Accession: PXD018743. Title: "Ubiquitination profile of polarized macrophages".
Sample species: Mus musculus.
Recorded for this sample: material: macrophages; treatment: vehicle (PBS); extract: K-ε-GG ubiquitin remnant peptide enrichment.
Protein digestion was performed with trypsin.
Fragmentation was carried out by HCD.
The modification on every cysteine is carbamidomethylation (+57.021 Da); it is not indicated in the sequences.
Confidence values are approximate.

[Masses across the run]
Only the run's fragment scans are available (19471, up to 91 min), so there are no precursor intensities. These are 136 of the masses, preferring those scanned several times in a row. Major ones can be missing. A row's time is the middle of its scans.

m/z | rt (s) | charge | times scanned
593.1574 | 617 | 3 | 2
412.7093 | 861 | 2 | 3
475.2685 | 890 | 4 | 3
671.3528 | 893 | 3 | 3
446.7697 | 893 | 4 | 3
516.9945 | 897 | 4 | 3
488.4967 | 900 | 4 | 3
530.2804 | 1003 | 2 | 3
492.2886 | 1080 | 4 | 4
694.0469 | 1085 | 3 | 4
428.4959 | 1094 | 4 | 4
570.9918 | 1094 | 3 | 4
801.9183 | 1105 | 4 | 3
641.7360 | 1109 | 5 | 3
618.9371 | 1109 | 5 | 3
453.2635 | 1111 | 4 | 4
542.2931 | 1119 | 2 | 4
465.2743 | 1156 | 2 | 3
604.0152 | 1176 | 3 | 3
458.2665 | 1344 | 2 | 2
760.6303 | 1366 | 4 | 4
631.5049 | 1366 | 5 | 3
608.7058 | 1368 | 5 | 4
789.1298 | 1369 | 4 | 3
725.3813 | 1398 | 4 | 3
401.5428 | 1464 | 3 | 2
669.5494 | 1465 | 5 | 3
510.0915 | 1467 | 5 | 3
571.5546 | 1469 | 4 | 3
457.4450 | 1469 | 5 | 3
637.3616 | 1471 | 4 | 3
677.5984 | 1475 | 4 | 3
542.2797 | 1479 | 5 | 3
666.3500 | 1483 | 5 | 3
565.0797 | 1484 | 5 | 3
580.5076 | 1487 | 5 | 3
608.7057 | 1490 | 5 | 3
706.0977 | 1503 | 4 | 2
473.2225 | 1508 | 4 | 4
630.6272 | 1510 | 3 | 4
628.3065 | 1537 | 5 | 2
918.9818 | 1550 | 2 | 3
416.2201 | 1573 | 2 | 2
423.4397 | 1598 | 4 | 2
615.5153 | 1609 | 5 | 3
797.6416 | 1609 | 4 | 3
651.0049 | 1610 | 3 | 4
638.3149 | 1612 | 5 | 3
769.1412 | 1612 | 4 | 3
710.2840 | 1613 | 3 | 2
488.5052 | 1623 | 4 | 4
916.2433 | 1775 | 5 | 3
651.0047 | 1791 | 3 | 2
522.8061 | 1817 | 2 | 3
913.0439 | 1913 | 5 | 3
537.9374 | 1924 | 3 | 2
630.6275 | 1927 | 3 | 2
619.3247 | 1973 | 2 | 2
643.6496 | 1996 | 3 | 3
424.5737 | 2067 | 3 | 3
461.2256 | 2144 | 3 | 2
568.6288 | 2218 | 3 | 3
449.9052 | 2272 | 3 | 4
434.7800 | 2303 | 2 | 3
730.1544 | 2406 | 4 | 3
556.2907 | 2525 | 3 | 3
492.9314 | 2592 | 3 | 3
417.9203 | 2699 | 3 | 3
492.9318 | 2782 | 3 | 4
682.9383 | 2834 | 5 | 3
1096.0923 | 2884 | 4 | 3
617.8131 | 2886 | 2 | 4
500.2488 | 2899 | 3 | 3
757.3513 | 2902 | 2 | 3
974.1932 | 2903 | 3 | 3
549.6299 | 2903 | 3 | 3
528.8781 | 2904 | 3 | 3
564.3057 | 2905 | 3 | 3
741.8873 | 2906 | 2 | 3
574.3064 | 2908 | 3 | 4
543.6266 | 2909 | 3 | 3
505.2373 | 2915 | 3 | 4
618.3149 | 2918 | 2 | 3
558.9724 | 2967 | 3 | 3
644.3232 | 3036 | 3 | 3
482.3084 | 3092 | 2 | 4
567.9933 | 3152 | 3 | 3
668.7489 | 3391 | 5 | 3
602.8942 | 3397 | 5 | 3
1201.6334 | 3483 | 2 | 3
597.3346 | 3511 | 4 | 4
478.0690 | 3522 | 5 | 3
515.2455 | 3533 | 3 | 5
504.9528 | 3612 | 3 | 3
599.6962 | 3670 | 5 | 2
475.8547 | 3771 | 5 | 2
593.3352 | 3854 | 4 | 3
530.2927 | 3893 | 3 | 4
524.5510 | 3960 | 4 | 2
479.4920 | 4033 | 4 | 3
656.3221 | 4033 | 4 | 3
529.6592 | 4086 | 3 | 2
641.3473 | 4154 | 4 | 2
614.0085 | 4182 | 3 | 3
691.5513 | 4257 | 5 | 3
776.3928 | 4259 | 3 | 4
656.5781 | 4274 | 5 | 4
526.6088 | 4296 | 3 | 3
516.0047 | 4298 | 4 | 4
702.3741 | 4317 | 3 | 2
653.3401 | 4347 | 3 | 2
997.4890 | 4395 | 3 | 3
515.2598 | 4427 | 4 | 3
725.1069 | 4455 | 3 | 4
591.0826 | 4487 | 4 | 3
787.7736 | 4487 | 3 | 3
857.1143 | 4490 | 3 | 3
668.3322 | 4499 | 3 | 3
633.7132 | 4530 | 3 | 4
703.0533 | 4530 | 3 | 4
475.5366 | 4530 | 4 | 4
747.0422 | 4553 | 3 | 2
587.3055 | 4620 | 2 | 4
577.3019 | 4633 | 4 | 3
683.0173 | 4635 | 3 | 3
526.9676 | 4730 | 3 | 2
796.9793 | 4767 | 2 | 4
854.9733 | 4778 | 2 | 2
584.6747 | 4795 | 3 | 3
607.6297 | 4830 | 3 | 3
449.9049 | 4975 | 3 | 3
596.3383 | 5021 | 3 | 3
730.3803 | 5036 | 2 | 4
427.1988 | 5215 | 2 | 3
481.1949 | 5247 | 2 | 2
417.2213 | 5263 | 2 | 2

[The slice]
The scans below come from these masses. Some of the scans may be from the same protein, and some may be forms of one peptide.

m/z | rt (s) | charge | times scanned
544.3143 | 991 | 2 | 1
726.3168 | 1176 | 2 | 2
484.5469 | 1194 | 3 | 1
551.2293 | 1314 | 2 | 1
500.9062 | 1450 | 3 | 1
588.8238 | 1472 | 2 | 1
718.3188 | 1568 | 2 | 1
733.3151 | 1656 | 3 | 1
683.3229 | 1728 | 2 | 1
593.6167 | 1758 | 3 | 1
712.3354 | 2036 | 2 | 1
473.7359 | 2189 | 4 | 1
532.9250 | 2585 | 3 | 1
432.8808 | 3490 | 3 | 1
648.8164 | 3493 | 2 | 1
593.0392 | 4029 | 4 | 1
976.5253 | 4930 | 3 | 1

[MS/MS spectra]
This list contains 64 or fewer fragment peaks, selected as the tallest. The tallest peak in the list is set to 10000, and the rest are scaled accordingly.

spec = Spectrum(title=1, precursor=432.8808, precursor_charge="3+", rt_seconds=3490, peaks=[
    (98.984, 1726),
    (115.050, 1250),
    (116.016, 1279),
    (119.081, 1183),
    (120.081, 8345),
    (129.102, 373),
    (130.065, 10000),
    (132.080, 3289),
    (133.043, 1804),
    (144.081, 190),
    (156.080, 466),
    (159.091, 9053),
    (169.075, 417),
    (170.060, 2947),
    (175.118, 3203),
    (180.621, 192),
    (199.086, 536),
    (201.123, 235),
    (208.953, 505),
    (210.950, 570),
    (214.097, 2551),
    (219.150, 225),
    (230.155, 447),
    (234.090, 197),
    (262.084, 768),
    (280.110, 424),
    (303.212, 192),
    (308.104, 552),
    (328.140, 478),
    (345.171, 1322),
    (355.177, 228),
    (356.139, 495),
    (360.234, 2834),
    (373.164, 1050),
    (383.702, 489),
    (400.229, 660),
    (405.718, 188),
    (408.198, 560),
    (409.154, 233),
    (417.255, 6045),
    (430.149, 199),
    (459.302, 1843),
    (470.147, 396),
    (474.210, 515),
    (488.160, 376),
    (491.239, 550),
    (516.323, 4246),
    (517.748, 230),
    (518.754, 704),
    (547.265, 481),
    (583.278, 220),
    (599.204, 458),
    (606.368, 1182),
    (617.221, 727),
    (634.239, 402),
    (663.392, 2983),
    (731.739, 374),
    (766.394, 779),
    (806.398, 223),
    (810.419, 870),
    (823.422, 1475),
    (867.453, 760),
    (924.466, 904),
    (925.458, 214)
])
Peak identities:
- y1+ +R, 175.12
- y2+ +K[GG], 417.26
- y3+ +V, 516.32
- y4+ +F, 663.39
- y5+ +C, 823.42
- y6+ +T, 924.47
- b2+ +WW, 373.16
- b3+ +T, 474.21
- b4+ +C, 634.24
- y2-NH3+, 400.23
- y5-NH3+, 806.40
- y7-NH3++, 547.27
- a2+, 345.17
- internal-TC-CO, 234.09
- internal-TC, 262.08
- internal-CF-CO, 280.11
- internal-CF, 308.10
- internal-TCF, 409.15
- Imm-F, 120.08
- Imm-C(cam), 133.04
- Imm-W, 159.09
Putative peptide: WWTCFVK[GG]R (99%)
From: Actin-related protein 2/3 complex subunit 3 (Arpc3, Q9JM76)

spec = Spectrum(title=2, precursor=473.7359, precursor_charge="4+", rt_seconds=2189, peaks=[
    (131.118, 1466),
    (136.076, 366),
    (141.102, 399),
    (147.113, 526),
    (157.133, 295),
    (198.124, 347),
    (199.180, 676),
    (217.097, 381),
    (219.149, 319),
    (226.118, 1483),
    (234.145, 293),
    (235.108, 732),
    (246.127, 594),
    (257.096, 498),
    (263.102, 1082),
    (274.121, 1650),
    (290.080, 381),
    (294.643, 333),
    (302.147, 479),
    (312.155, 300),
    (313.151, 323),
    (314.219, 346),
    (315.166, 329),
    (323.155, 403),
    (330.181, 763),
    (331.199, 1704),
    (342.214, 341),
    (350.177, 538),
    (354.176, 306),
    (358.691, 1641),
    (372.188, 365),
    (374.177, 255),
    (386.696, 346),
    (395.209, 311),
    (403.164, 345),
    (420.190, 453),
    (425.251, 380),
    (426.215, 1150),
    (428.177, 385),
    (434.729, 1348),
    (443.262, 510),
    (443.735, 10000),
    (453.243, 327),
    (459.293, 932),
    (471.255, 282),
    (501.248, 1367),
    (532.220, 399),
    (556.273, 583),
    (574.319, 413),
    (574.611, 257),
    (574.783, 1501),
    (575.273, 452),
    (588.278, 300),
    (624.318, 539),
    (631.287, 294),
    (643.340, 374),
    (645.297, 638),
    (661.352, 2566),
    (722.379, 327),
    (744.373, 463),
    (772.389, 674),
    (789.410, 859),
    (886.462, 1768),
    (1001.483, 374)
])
Peak identities:
- y1+ +K, 147.11
- y2+ +S, 234.15
- y3+ +P, 331.20
- y4+ +K, 459.29
- y5+ +D, 574.32
- y6+ +S, 661.35
- y7+ +Q, 789.41
- y7++, 395.21
- y8+ +P, 886.46
- y8++, 443.74
- y9+ +D, 1001.48
- y9++, 501.25
- y10++ +F, 574.78
- y11++ +V, 624.32
- b2+ +LC, 274.12
- b3+ +E, 403.16
- b4+ +K[GG], 645.30
- b4++, 323.16
- b5+ +V, 744.37
- y6-H2O+, 643.34
- y7-NH3+, 772.39
- y7-NH3++, 386.70
- y8-H2O++, 434.73
- a2+, 246.13
- internal-PQ-CO, 198.12
- internal-PQ, 226.12
- internal-FD-CO, 235.11
- internal-FD, 263.10
- internal-CE, 290.08
- internal-PQS, 313.15
- internal-K[GG]V-CO, 314.22
- internal-K[GG]V, 342.21
- internal-EK[GG]-H2O, 354.18
- internal-EK[GG], 372.19
- internal-DPQS, 428.18
- internal-EK[GG]V-H2O, 453.24
- internal-EK[GG]V, 471.26
- internal-CEK[GG], 532.22
- internal-PQSDK, 556.27
- internal-CEK[GG]V, 631.29
Putative peptide: LCEK[GG]VFDPQSDKPSK (99%)
From: Actin-related protein 2/3 complex subunit 3 (Arpc3, Q9JM76)

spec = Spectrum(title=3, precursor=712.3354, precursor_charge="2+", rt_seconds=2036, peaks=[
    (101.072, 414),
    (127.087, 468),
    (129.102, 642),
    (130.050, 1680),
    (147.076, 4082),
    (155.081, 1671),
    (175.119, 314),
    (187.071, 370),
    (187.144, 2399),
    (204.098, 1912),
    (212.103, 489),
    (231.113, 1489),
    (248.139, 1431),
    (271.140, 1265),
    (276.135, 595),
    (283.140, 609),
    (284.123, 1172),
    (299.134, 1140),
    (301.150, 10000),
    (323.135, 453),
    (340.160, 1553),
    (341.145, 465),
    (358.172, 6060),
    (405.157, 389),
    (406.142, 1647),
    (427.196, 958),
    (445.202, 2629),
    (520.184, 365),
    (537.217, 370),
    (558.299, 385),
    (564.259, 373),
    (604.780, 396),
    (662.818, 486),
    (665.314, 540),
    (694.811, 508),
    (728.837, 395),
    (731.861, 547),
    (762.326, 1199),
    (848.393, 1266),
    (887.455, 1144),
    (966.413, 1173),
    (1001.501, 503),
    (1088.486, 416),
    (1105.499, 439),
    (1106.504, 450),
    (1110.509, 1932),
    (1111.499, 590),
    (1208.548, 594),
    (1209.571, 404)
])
Peak identities:
- y1+ +Q, 147.08
- y2+ +G, 204.10
- y3+ +P, 301.15
- y4+ +G, 358.17
- y5+ +S, 445.20
- y8+ +K[GG]SL, 887.46
- y9+ +N, 1001.50
- b2+ +QF, 276.14
- b4+ +M[Oxidation]N, 537.22
- y1-NH3+, 130.05
- y2-NH3+, 187.07
- y3-H2O+, 283.14
- y3-NH3+, 284.12
- y4-H2O+, 340.16
- y4-NH3+, 341.15
- y5-H2O+, 427.20
- b3-H2O+, 405.16
- b3-NH3+, 406.14
- b4-NH3+, 520.18
- b5-NH3+, 762.33
- b9-H2O+, 1105.50
- a1+, 101.07
- a2+, 248.14
- internal-GP-CO, 127.09
- internal-GP, 155.08
- internal-GPG, 212.10
- internal-SGPG, 299.13
- b9-H2O+ iso1, 1106.50
Putative peptide: QFM[Oxidation]NK[GG]SLSGPGQ (99%)
From: Actin-related protein 2/3 complex subunit 3 (Arpc3, Q9JM76)

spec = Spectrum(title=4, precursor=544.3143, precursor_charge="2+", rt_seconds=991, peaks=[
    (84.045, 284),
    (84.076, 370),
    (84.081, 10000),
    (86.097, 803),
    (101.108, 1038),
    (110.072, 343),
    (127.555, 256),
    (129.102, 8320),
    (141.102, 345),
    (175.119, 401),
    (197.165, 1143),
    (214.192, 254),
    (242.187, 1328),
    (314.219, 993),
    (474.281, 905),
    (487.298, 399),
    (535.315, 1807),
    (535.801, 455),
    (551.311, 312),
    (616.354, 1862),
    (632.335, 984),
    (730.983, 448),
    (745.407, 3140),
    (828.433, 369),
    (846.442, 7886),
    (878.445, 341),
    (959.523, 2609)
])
Peak identities:
- y1+ +R, 175.12
- y3+ +GK[GG], 474.28
- y5+ +AA, 616.35
- y6+ +E, 745.41
- y7+ +T, 846.44
- y8+ +L, 959.52
- b2+ +KL, 242.19
- y7-H2O+, 828.43
- a1+, 101.11
- a2+, 214.19
- p-H2O++, 535.32
- p-NH3++, 535.80
- Imm-E-H2O, 84.05
- Imm-K-NH3, 84.08
- Imm-L/I, 86.10
Putative peptide: KLTEAAGK[GG]R (99%)
From: 2-(3-amino-3-carboxypropyl)histidine synthase subunit 2 (Dph2, Q9CR25)

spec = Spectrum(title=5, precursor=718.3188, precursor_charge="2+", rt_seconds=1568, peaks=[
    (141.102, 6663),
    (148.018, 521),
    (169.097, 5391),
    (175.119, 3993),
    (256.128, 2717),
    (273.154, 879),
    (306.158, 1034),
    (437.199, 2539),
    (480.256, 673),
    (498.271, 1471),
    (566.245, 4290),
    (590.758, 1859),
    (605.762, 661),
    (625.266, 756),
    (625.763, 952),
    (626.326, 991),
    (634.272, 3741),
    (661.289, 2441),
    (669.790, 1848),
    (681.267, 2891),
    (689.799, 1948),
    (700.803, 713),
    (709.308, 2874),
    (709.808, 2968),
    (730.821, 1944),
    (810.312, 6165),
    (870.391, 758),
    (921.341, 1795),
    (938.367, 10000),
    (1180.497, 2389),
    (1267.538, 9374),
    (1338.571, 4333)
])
Peak identities:
- y1+ +R, 175.12
- y2+ +M, 306.16
- y3+ +M, 437.20
- y4+ +E, 566.25
- y5+ +D, 681.27
- y6+ +E, 810.31
- y7+ +Q, 938.37
- y8+ +K[GG], 1180.50
- y8++, 590.76
- y9+ +S, 1267.54
- y9++, 634.27
- y10+ +A, 1338.57
- y10++, 669.79
- b2+ +PA, 169.10
- b3+ +S, 256.13
- b4+ +K[GG], 498.27
- b5+ +Q, 626.33
- b7+ +ED, 870.39
- y7-NH3+, 921.34
- y9-H2O++, 625.27
- y9-NH3++, 625.76
- b4-H2O+, 480.26
- a2+, 141.10
- p-H2O++, 709.31
- p-NH3++, 709.81
Putative peptide: PASK[GG]QEDEMMR (99%)
From: Actin-related protein 2/3 complex subunit 3 (Arpc3, Q9JM76)

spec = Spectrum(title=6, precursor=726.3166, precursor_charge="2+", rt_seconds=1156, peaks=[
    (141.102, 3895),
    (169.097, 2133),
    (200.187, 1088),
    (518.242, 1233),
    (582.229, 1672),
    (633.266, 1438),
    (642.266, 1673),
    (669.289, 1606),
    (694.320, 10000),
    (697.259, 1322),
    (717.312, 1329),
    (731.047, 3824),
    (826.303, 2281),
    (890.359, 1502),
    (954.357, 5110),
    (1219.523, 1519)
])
Relative to scan 5, this peptide measures about 16.00 Da heavier. The peaks in common include that scan's b2+. Moved by the same mass, divided by the ion's charge: scan 5's y4+ to 582.23, y5+ to 697.26, y6+ to 826.30, y7+ to 954.36, y9++ to 642.27.
Peak identities:
- y4+, 582.23
- y5+ +D, 697.26
- y6+ +E, 826.30
- y7+ +Q, 954.36
- y9++ +SK[GG], 642.27
- b2+ +PA, 169.10
- y7-CH4SO+, 890.36
- y9-CH4SO+, 1219.52
- y9-H2O++, 633.27
- a2+, 141.10
- p-H2O++, 717.31
Putative peptide: PASK[GG]QEDEMM[Oxidation]R (50%) or PASK[GG]QEDEM[Oxidation]MR (45%)
Localization is not certain.
From: Actin-related protein 2/3 complex subunit 3 (Arpc3, Q9JM76)

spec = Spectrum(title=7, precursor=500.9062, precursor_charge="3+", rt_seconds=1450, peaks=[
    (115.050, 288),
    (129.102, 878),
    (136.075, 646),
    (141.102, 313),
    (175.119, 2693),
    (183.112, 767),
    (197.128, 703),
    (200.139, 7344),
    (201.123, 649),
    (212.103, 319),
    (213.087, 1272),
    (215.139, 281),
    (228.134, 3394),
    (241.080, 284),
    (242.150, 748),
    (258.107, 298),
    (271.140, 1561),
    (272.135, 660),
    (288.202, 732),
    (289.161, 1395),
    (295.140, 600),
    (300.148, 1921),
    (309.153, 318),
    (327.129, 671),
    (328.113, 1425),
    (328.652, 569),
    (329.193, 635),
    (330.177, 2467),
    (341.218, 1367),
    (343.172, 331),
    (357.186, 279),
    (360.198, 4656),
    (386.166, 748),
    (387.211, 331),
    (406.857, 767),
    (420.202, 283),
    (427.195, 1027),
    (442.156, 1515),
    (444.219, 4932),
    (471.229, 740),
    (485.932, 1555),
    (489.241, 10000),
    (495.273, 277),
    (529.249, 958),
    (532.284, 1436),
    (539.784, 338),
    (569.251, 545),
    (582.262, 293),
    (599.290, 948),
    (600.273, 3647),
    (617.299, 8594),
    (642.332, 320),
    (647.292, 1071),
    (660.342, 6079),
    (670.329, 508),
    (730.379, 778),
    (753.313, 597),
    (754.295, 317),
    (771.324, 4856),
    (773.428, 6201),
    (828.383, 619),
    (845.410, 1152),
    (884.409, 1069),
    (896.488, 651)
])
Peak identities:
- y1+ +R, 175.12
- y2+ +N, 289.16
- y3+ +A, 360.20
- y4+ +E, 489.24
- y5+ +Q, 617.30
- y5++, 309.15
- y6+ +L, 730.38
- y7+ +D, 845.41
- y9++ +PD, 529.25
- b2+ +SK[GG], 330.18
- b3+ +N, 444.22
- b4++ +P, 271.14
- b5++ +D, 328.65
- b6+ +D, 771.32
- b6++, 386.17
- b7+ +L, 884.41
- y2-NH3+, 272.14
- y3-NH3+, 343.17
- y4-H2O+, 471.23
- y5-H2O+, 599.29
- y5-NH3+, 600.27
- y5-H2O++, 300.15
- y6-NH3++, 357.19
- y7-NH3+, 828.38
- b3-NH3+, 427.20
- b6-H2O+, 753.31
- b6-NH3+, 754.30
- internal-NP, 212.10
- internal-PD, 213.09
- internal-LQ, 242.15
- internal-QE, 258.11
- internal-NPD, 327.13
- internal-PDD, 328.11
- internal-NPDD, 442.16
Putative peptide: SK[GG]NPDDLQEANR (99%)
From: ADP-ribosylation factor-binding protein GGA3 (Gga3, Q8BMI3)

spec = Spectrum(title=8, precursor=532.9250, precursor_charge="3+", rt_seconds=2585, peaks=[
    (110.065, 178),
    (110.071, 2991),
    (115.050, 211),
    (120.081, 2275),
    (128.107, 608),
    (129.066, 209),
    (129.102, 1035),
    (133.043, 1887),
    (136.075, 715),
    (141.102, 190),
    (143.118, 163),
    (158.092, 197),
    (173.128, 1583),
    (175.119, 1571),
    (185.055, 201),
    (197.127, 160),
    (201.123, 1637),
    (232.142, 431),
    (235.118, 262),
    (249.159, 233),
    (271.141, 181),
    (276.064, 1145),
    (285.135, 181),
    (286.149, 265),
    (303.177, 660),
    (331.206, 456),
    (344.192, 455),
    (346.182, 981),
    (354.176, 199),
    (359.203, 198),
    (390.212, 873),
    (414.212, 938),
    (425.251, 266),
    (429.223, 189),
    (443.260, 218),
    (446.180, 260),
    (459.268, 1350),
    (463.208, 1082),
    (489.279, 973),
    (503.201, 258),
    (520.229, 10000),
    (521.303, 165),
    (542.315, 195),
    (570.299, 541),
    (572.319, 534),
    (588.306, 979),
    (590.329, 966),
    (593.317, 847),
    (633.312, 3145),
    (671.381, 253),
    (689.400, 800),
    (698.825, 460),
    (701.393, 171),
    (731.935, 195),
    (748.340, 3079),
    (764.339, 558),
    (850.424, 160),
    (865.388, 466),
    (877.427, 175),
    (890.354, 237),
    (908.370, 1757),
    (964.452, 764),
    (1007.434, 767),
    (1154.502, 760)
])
Peak identities:
- y1+ +R, 175.12
- y2+ +Q, 303.18
- y3+ +C, 463.21
- y4+ +G, 520.23
- y5+ +L, 633.31
- y6+ +D, 748.34
- y7+ +C, 908.37
- y8+ +V, 1007.43
- y9+ +F, 1154.50
- y10++ +K[GG], 698.83
- b2+ +VT, 201.12
- b3+ +K[GG], 443.26
- b4+ +F, 590.33
- b5+ +V, 689.40
- b7+ +CD, 964.45
- y1-NH3+, 158.09
- y2-NH3+, 286.15
- y3-NH3+, 446.18
- y4-NH3+, 503.20
- y7-H2O+, 890.35
- b3-H2O+, 425.25
- b4-H2O+, 572.32
- b5-H2O+, 671.38
- a2+, 173.13
- internal-CD, 276.06
- internal-TK[GG], 344.19
- internal-K[GG]F, 390.21
- internal-K[GG]FV, 489.28
- Imm-F, 120.08
- Imm-C(cam), 133.04
Putative peptide: VTK[GG]FVCDLGCQR (99%)
From: 2-(3-amino-3-carboxypropyl)histidine synthase subunit 2 (Dph2, Q9CR25)

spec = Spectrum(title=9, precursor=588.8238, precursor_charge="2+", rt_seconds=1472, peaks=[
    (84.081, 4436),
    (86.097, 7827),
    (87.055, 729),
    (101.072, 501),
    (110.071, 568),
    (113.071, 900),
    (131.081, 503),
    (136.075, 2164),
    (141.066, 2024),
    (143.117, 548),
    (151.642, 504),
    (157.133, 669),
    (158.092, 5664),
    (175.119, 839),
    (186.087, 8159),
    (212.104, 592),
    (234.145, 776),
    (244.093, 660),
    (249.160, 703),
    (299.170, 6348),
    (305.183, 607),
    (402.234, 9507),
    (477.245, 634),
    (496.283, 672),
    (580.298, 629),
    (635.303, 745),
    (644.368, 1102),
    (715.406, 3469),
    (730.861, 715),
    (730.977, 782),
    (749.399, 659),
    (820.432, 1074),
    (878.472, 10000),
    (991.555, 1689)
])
Peak identities:
- y2+ +SK, 234.15
- y3+ +A, 305.18
- y4+ +P, 402.23
- y5+ +K[GG], 644.37
- y6+ +A, 715.41
- y7+ +Y, 878.47
- y8+ +I, 991.56
- y8++, 496.28
- b2+ +NA, 186.09
- b3+ +I, 299.17
- a1+, 87.06
- a2+, 158.09
- internal-YAK[GG], 477.25
- Imm-K-NH3, 84.08
- Imm-L/I, 86.10
- Imm-Y, 136.08
Putative peptide: NAIYAK[GG]PASK (99%)
From: Actin-related protein 2/3 complex subunit 3 (Arpc3, Q9JM76)

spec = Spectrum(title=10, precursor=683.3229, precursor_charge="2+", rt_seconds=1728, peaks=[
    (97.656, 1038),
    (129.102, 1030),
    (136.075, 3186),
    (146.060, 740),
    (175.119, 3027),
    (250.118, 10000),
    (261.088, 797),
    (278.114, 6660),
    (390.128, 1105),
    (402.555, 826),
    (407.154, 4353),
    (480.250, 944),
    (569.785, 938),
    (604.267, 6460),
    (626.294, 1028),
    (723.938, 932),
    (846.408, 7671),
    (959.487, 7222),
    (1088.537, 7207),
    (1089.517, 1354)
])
Peak identities:
- y1+ +R, 175.12
- y5+, 604.27
- y6+ +K[GG], 846.41
- y7+ +I, 959.49
- y7++, 480.25
- y8+ +E, 1088.54
- y9++ +Y, 626.29
- b2+ +NY, 278.11
- b3+ +E, 407.15
- b2-NH3+, 261.09
- b3-NH3+, 390.13
- a2+, 250.12
- Imm-Y, 136.08
Putative peptide: NYEIK[GG]NEADR (99%)
From: Actin-related protein 2/3 complex subunit 3 (Arpc3, Q9JM76)

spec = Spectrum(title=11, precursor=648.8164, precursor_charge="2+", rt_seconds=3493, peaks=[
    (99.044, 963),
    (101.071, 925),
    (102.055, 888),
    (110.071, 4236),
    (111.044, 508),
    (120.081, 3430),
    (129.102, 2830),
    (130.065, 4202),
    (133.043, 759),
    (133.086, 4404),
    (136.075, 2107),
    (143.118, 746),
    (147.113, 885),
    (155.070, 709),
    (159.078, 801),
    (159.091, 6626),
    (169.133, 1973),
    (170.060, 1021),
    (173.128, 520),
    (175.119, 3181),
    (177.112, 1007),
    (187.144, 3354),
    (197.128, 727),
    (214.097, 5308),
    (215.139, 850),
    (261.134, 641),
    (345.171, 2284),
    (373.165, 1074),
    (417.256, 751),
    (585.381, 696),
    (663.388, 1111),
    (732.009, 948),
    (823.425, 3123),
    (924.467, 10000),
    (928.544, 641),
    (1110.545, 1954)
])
The same neutral mass as scan 1, at another charge and at about the same time. Shared peaks include that scan's b2+, y1+, y2+, y4+, y5+ and y6+.
Peak identities:
- y1+ +R, 175.12
- y2+ +K[GG], 417.26
- y4+ +FV, 663.39
- y5+ +C, 823.43
- y6+ +T, 924.47
- y7+ +W, 1110.55
- b2+ +WW, 373.17
- a2+, 345.17
- Imm-F, 120.08
- Imm-C(cam), 133.04
- Imm-W, 159.09
Putative peptide: WWTCFVK[GG]R (99%)
From: Actin-related protein 2/3 complex subunit 3 (Arpc3, Q9JM76)

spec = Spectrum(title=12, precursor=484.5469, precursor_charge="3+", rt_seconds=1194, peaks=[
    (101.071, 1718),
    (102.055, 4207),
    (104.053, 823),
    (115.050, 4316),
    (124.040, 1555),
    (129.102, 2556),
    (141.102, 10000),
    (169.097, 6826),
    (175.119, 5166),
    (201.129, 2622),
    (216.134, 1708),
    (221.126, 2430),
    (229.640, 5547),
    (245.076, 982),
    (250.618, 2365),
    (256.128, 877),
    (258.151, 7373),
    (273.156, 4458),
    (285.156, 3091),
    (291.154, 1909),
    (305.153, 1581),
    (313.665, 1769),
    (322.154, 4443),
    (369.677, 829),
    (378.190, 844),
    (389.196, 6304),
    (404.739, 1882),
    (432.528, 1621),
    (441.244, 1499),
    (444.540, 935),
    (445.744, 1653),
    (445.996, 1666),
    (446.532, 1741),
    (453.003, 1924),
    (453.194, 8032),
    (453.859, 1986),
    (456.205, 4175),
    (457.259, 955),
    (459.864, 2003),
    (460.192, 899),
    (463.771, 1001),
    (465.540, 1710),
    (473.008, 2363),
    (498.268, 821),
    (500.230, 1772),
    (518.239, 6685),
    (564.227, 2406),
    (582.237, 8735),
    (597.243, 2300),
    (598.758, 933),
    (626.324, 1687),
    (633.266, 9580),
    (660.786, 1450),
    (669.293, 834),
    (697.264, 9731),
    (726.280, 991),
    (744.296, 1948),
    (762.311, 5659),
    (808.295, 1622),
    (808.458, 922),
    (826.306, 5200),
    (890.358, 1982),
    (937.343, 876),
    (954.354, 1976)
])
Relative to scan 5, this peptide measures about 16.00 Da heavier. Shared peaks include that scan's b2+, b3+, b4+, b5+ and y1+. Shifted by that mass: that scan's y2+ to 322.15, y3+ to 453.19, y4+ to 582.24, y5+ to 697.26, y6+ to 826.31.
Peak identities:
- y1+ +R, 175.12
- y2+ +M[Oxidation], 322.15
- y3+ +M, 453.19
- y4+ +E, 582.24
- y5+ +D, 697.26
- y6+ +E, 826.31
- y8++ +K[GG]Q, 598.76
- b2+ +PA, 169.10
- b3+ +S, 256.13
- b4+ +K[GG], 498.27
- b5+ +Q, 626.32
- b5++, 313.67
- b6++ +E, 378.19
- y3-CH4SO+, 389.20
- y4-CH4SO+, 518.24
- y4-H2O+, 564.23
- y6-CH4SO+, 762.31
- y6-H2O+, 808.30
- y7-NH3+, 937.34
- y9-H2O++, 633.27
- b5-NH3++, 305.15
- b6-NH3++, 369.68
- a2+, 141.10
- internal-ED, 245.08
- Imm-Q, 101.07
- Imm-E, 102.06
- Imm-M, 104.05
Putative peptide: PASK[GG]QEDEMM[Oxidation]R (90%) or PASK[GG]QEDEM[Oxidation]MR (5%)
Localization is not certain.
From: Actin-related protein 2/3 complex subunit 3 (Arpc3, Q9JM76)

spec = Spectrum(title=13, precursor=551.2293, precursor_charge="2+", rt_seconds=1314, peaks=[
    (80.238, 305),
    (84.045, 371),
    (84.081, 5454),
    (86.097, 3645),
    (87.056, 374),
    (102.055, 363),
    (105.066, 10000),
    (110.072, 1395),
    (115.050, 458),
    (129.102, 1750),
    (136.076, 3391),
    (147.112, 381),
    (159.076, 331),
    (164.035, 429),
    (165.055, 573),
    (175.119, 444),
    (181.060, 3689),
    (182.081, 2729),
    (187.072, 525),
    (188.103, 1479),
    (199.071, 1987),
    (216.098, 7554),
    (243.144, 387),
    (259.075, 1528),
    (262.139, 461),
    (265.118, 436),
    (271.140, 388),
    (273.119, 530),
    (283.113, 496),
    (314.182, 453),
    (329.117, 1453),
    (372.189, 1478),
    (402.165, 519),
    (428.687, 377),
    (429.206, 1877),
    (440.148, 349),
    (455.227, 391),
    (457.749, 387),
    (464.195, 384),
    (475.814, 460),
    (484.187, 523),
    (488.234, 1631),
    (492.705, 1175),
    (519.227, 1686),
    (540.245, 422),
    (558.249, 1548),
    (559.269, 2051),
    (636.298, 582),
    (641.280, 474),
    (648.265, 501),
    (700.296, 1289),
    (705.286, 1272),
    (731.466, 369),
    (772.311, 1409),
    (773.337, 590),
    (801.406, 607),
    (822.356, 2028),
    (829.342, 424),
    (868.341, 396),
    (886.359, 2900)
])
Peak identities:
- y1+ +Y, 182.08
- y2+ +M[Oxidation], 329.12
- y4+ +K[GG]E, 700.30
- y5+ +E, 829.34
- y6+ +G, 886.36
- b2+ +SQ, 216.10
- b3+ +G, 273.12
- b4+ +E, 402.17
- b6+ +K[GG]E, 773.34
- y2-CH4SO+, 265.12
- y3-H2O+, 440.15
- y4-CH4SO+, 636.30
- b2-NH3+, 199.07
- a2+, 188.10
- p-CH4SO++, 519.23
- internal-GEK[GG], 429.21
- internal-GEK[GG]E, 558.25
- internal-EK[GG]EM[Oxidation], 648.27
- Imm-E-H2O, 84.05
- Imm-E, 102.06
- Imm-Y, 136.08
Putative peptide: SQGEK[GG]EM[Oxidation]Y (99%)
From: Actin-related protein 2/3 complex subunit 3 (Arpc3, Q9JM76)

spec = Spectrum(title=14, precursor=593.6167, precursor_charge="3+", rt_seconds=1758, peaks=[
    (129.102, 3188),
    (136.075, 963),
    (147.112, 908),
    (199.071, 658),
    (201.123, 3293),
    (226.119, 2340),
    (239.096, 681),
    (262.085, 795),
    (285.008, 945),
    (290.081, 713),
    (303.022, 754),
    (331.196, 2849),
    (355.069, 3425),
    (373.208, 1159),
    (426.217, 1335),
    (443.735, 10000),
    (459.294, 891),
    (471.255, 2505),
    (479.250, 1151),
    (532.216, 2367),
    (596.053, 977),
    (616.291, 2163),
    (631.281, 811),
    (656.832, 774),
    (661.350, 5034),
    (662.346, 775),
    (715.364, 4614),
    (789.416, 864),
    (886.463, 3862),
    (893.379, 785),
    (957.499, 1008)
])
Relative to scan 2, this peptide measures about 113.09 Da lighter. The peaks in common include scan 2's y1+, y3+, y4+, y6+, y7+, y8+ and y8++. Shifted by that mass: scan 2's b3+ to 290.08 (b2+ here), b4+ to 532.22 (b3+ here), b5+ to 631.28 (b4+ here).
Peak identities:
- y1+ +K, 147.11
- y3+ +PS, 331.20
- y4+ +K, 459.29
- y6+ +SD, 661.35
- y7+ +Q, 789.42
- y8+ +P, 886.46
- y8++, 443.74
- b2+ +CE, 290.08
- b3+ +K[GG], 532.22
- b4+ +V, 631.28
- b6+ +FD, 893.38
- y1-H2O+, 129.10
- a2+, 262.09
- internal-PQ, 226.12
- internal-EK[GG]V, 471.26
Putative peptide: CEK[GG]VFDPQSDKPSK (99%)
From: Actin-related protein 2/3 complex subunit 3 (Arpc3, Q9JM76)

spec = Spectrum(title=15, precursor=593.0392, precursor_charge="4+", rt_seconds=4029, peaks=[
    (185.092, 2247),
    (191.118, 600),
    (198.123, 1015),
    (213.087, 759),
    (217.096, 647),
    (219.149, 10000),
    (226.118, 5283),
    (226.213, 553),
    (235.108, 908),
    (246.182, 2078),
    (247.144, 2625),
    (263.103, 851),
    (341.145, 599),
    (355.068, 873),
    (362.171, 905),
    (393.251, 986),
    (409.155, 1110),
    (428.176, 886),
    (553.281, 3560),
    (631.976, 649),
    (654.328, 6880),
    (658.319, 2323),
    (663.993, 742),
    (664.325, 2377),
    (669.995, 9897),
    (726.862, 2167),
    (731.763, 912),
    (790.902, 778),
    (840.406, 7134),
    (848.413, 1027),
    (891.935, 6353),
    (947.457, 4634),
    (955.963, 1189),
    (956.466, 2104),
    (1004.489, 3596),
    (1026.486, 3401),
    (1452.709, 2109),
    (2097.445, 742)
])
Peak identities:
- y2+ +VK, 246.18
- y3+ +F, 393.25
- y4+ +C, 553.28
- y5+ +T, 654.33
- y6+ +W, 840.41
- y7+ +W, 1026.49
- y10+ +PSK[GG], 1452.71
- y10++, 726.86
- y11++ +K, 790.90
- y12++ +D, 848.41
- y13++ +S, 891.94
- y14++ +Q, 955.96
- y15++ +P, 1004.49
- y15+++, 670.00
- b2+ +VF, 247.14
- b3+ +D, 362.17
- y14-NH3++, 947.46
- a2+, 219.15
- internal-PS, 185.09
- internal-PQ-CO, 198.12
- internal-DP, 213.09
- internal-PQ, 226.12
- internal-FD-CO, 235.11
- internal-FD, 263.10
- internal-DPQ, 341.15
- internal-TCF, 409.16
- internal-DPQS, 428.18
- y14++ iso1, 956.47
Putative peptide: VFDPQSDKPSK[GG]WWTCFVK (98%)
From: Actin-related protein 2/3 complex subunit 3 (Arpc3, Q9JM76)

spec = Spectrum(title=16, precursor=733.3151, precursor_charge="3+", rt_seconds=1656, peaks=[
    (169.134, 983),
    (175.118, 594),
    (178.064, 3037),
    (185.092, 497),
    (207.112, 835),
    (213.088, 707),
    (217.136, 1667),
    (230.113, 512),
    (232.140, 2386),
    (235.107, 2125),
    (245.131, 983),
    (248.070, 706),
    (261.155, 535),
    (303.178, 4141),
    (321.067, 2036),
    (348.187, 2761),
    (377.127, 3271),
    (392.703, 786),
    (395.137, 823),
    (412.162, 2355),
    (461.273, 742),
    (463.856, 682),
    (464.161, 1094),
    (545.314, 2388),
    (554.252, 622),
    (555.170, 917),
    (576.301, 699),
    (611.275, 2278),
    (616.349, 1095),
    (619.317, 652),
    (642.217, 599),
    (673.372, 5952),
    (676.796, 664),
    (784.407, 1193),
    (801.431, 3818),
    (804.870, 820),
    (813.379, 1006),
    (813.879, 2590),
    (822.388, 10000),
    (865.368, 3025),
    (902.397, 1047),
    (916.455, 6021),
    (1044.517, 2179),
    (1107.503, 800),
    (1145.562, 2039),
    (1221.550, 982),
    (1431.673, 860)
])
Peak identities:
- y1+ +R, 175.12
- y2+ +G, 232.14
- y3+ +A, 303.18
- y4+ +K[GG], 545.31
- y5+ +A, 616.35
- y6+ +G, 673.37
- y7+ +Q, 801.43
- y8+ +D, 916.46
- y9+ +Q, 1044.52
- y10+ +T, 1145.56
- y15++, 822.39
- y16++ +C, 902.40
- b2+ +FS, 235.11
- b3+ +C, 395.14
- b4+ +C, 555.17
- y7-NH3+, 784.41
- y7-NH3++, 392.70
- y15-H2O++, 813.38
- y15-NH3++, 813.88
- b3-H2O+, 377.13
- a2+, 207.11
- internal-PD-CO, 185.09
- internal-PD, 213.09
- internal-QT, 230.11
- internal-SC, 248.07
- internal-CC, 321.07
Putative peptide: FSCCPDTGQTQDQGAK[GG]AGR (99%)
From: 2-(3-amino-3-carboxypropyl)histidine synthase subunit 2 (Dph2, Q9CR25)

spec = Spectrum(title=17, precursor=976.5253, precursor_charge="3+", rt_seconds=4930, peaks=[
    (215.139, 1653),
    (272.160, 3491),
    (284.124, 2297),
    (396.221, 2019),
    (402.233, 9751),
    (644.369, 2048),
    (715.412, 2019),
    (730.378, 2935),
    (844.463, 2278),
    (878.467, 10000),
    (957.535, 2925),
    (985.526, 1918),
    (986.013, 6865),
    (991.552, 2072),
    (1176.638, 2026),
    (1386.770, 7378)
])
Relative to scan 9, the neutral mass is about 1750.92 Da heavier. Recurring here: that scan's y4+, y5+, y6+, y7+ and y8+.
Peak identities:
- y4+, 402.23
- y5+ +K[GG], 644.37
- y6+ +A, 715.41
- y7+ +Y, 878.47
- y8+ +I, 991.55
- y10+ +NA, 1176.64
- y12+ +PL, 1386.77
- y18++, 986.01
- b2+ +TL, 215.14
- b3+ +G, 272.16
- b8+, 844.46
- b9+ +I, 957.54
- b7-NH3+, 730.38
- internal-PGE, 284.12
- internal-PLNA, 396.22
Putative peptide: TLGITNFPIPGEPGFPLNAIYAK[GG]PASK (90%)
From: Actin-related protein 2/3 complex subunit 3 (Arpc3, Q9JM76)

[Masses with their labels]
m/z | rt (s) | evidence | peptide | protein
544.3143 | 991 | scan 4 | KLTEAAGK[GG]R | Dph2
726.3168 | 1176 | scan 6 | PASK[GG]QEDEMM[Oxidation]R (site uncertain) | Arpc3
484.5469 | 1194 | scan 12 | PASK[GG]QEDEMM[Oxidation]R (site uncertain) | Arpc3
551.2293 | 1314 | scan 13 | SQGEK[GG]EM[Oxidation]Y | Arpc3
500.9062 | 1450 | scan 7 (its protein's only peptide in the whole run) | SK[GG]NPDDLQEANR | Gga3 (rests on one peptide)
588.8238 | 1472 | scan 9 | NAIYAK[GG]PASK | Arpc3
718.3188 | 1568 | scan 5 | PASK[GG]QEDEMMR | Arpc3
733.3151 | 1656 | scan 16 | FSCCPDTGQTQDQGAK[GG]AGR | Dph2
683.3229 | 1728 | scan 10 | NYEIK[GG]NEADR | Arpc3
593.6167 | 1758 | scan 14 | CEK[GG]VFDPQSDKPSK | Arpc3
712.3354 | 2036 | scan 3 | QFM[Oxidation]NK[GG]SLSGPGQ | Arpc3
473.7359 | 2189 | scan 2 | LCEK[GG]VFDPQSDKPSK | Arpc3
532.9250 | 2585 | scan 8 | VTK[GG]FVCDLGCQR | Dph2
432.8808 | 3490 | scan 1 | WWTCFVK[GG]R | Arpc3
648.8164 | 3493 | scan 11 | WWTCFVK[GG]R | Arpc3
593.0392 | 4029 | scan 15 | VFDPQSDKPSK[GG]WWTCFVK | Arpc3
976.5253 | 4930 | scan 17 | TLGITNFPIPGEPGFPLNAIYAK[GG]PASK | Arpc3

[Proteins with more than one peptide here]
- Scans 1, 2, 3, 5, 6, 9, 10, 11, 12, 13, 14, 15 and 17: 10 peptides of Actin-related protein 2/3 complex subunit 3 (Arpc3, Q9JM76). These scans cover residues 57-66, 89-130 and 144-178 of its 178 residues.
- Scans 4, 8 and 16: 3 peptides of 2-(3-amino-3-carboxypropyl)histidine synthase subunit 2 (Dph2, Q9CR25). These scans cover residues 38-49, 248-266 and 305-313 of its 489 residues.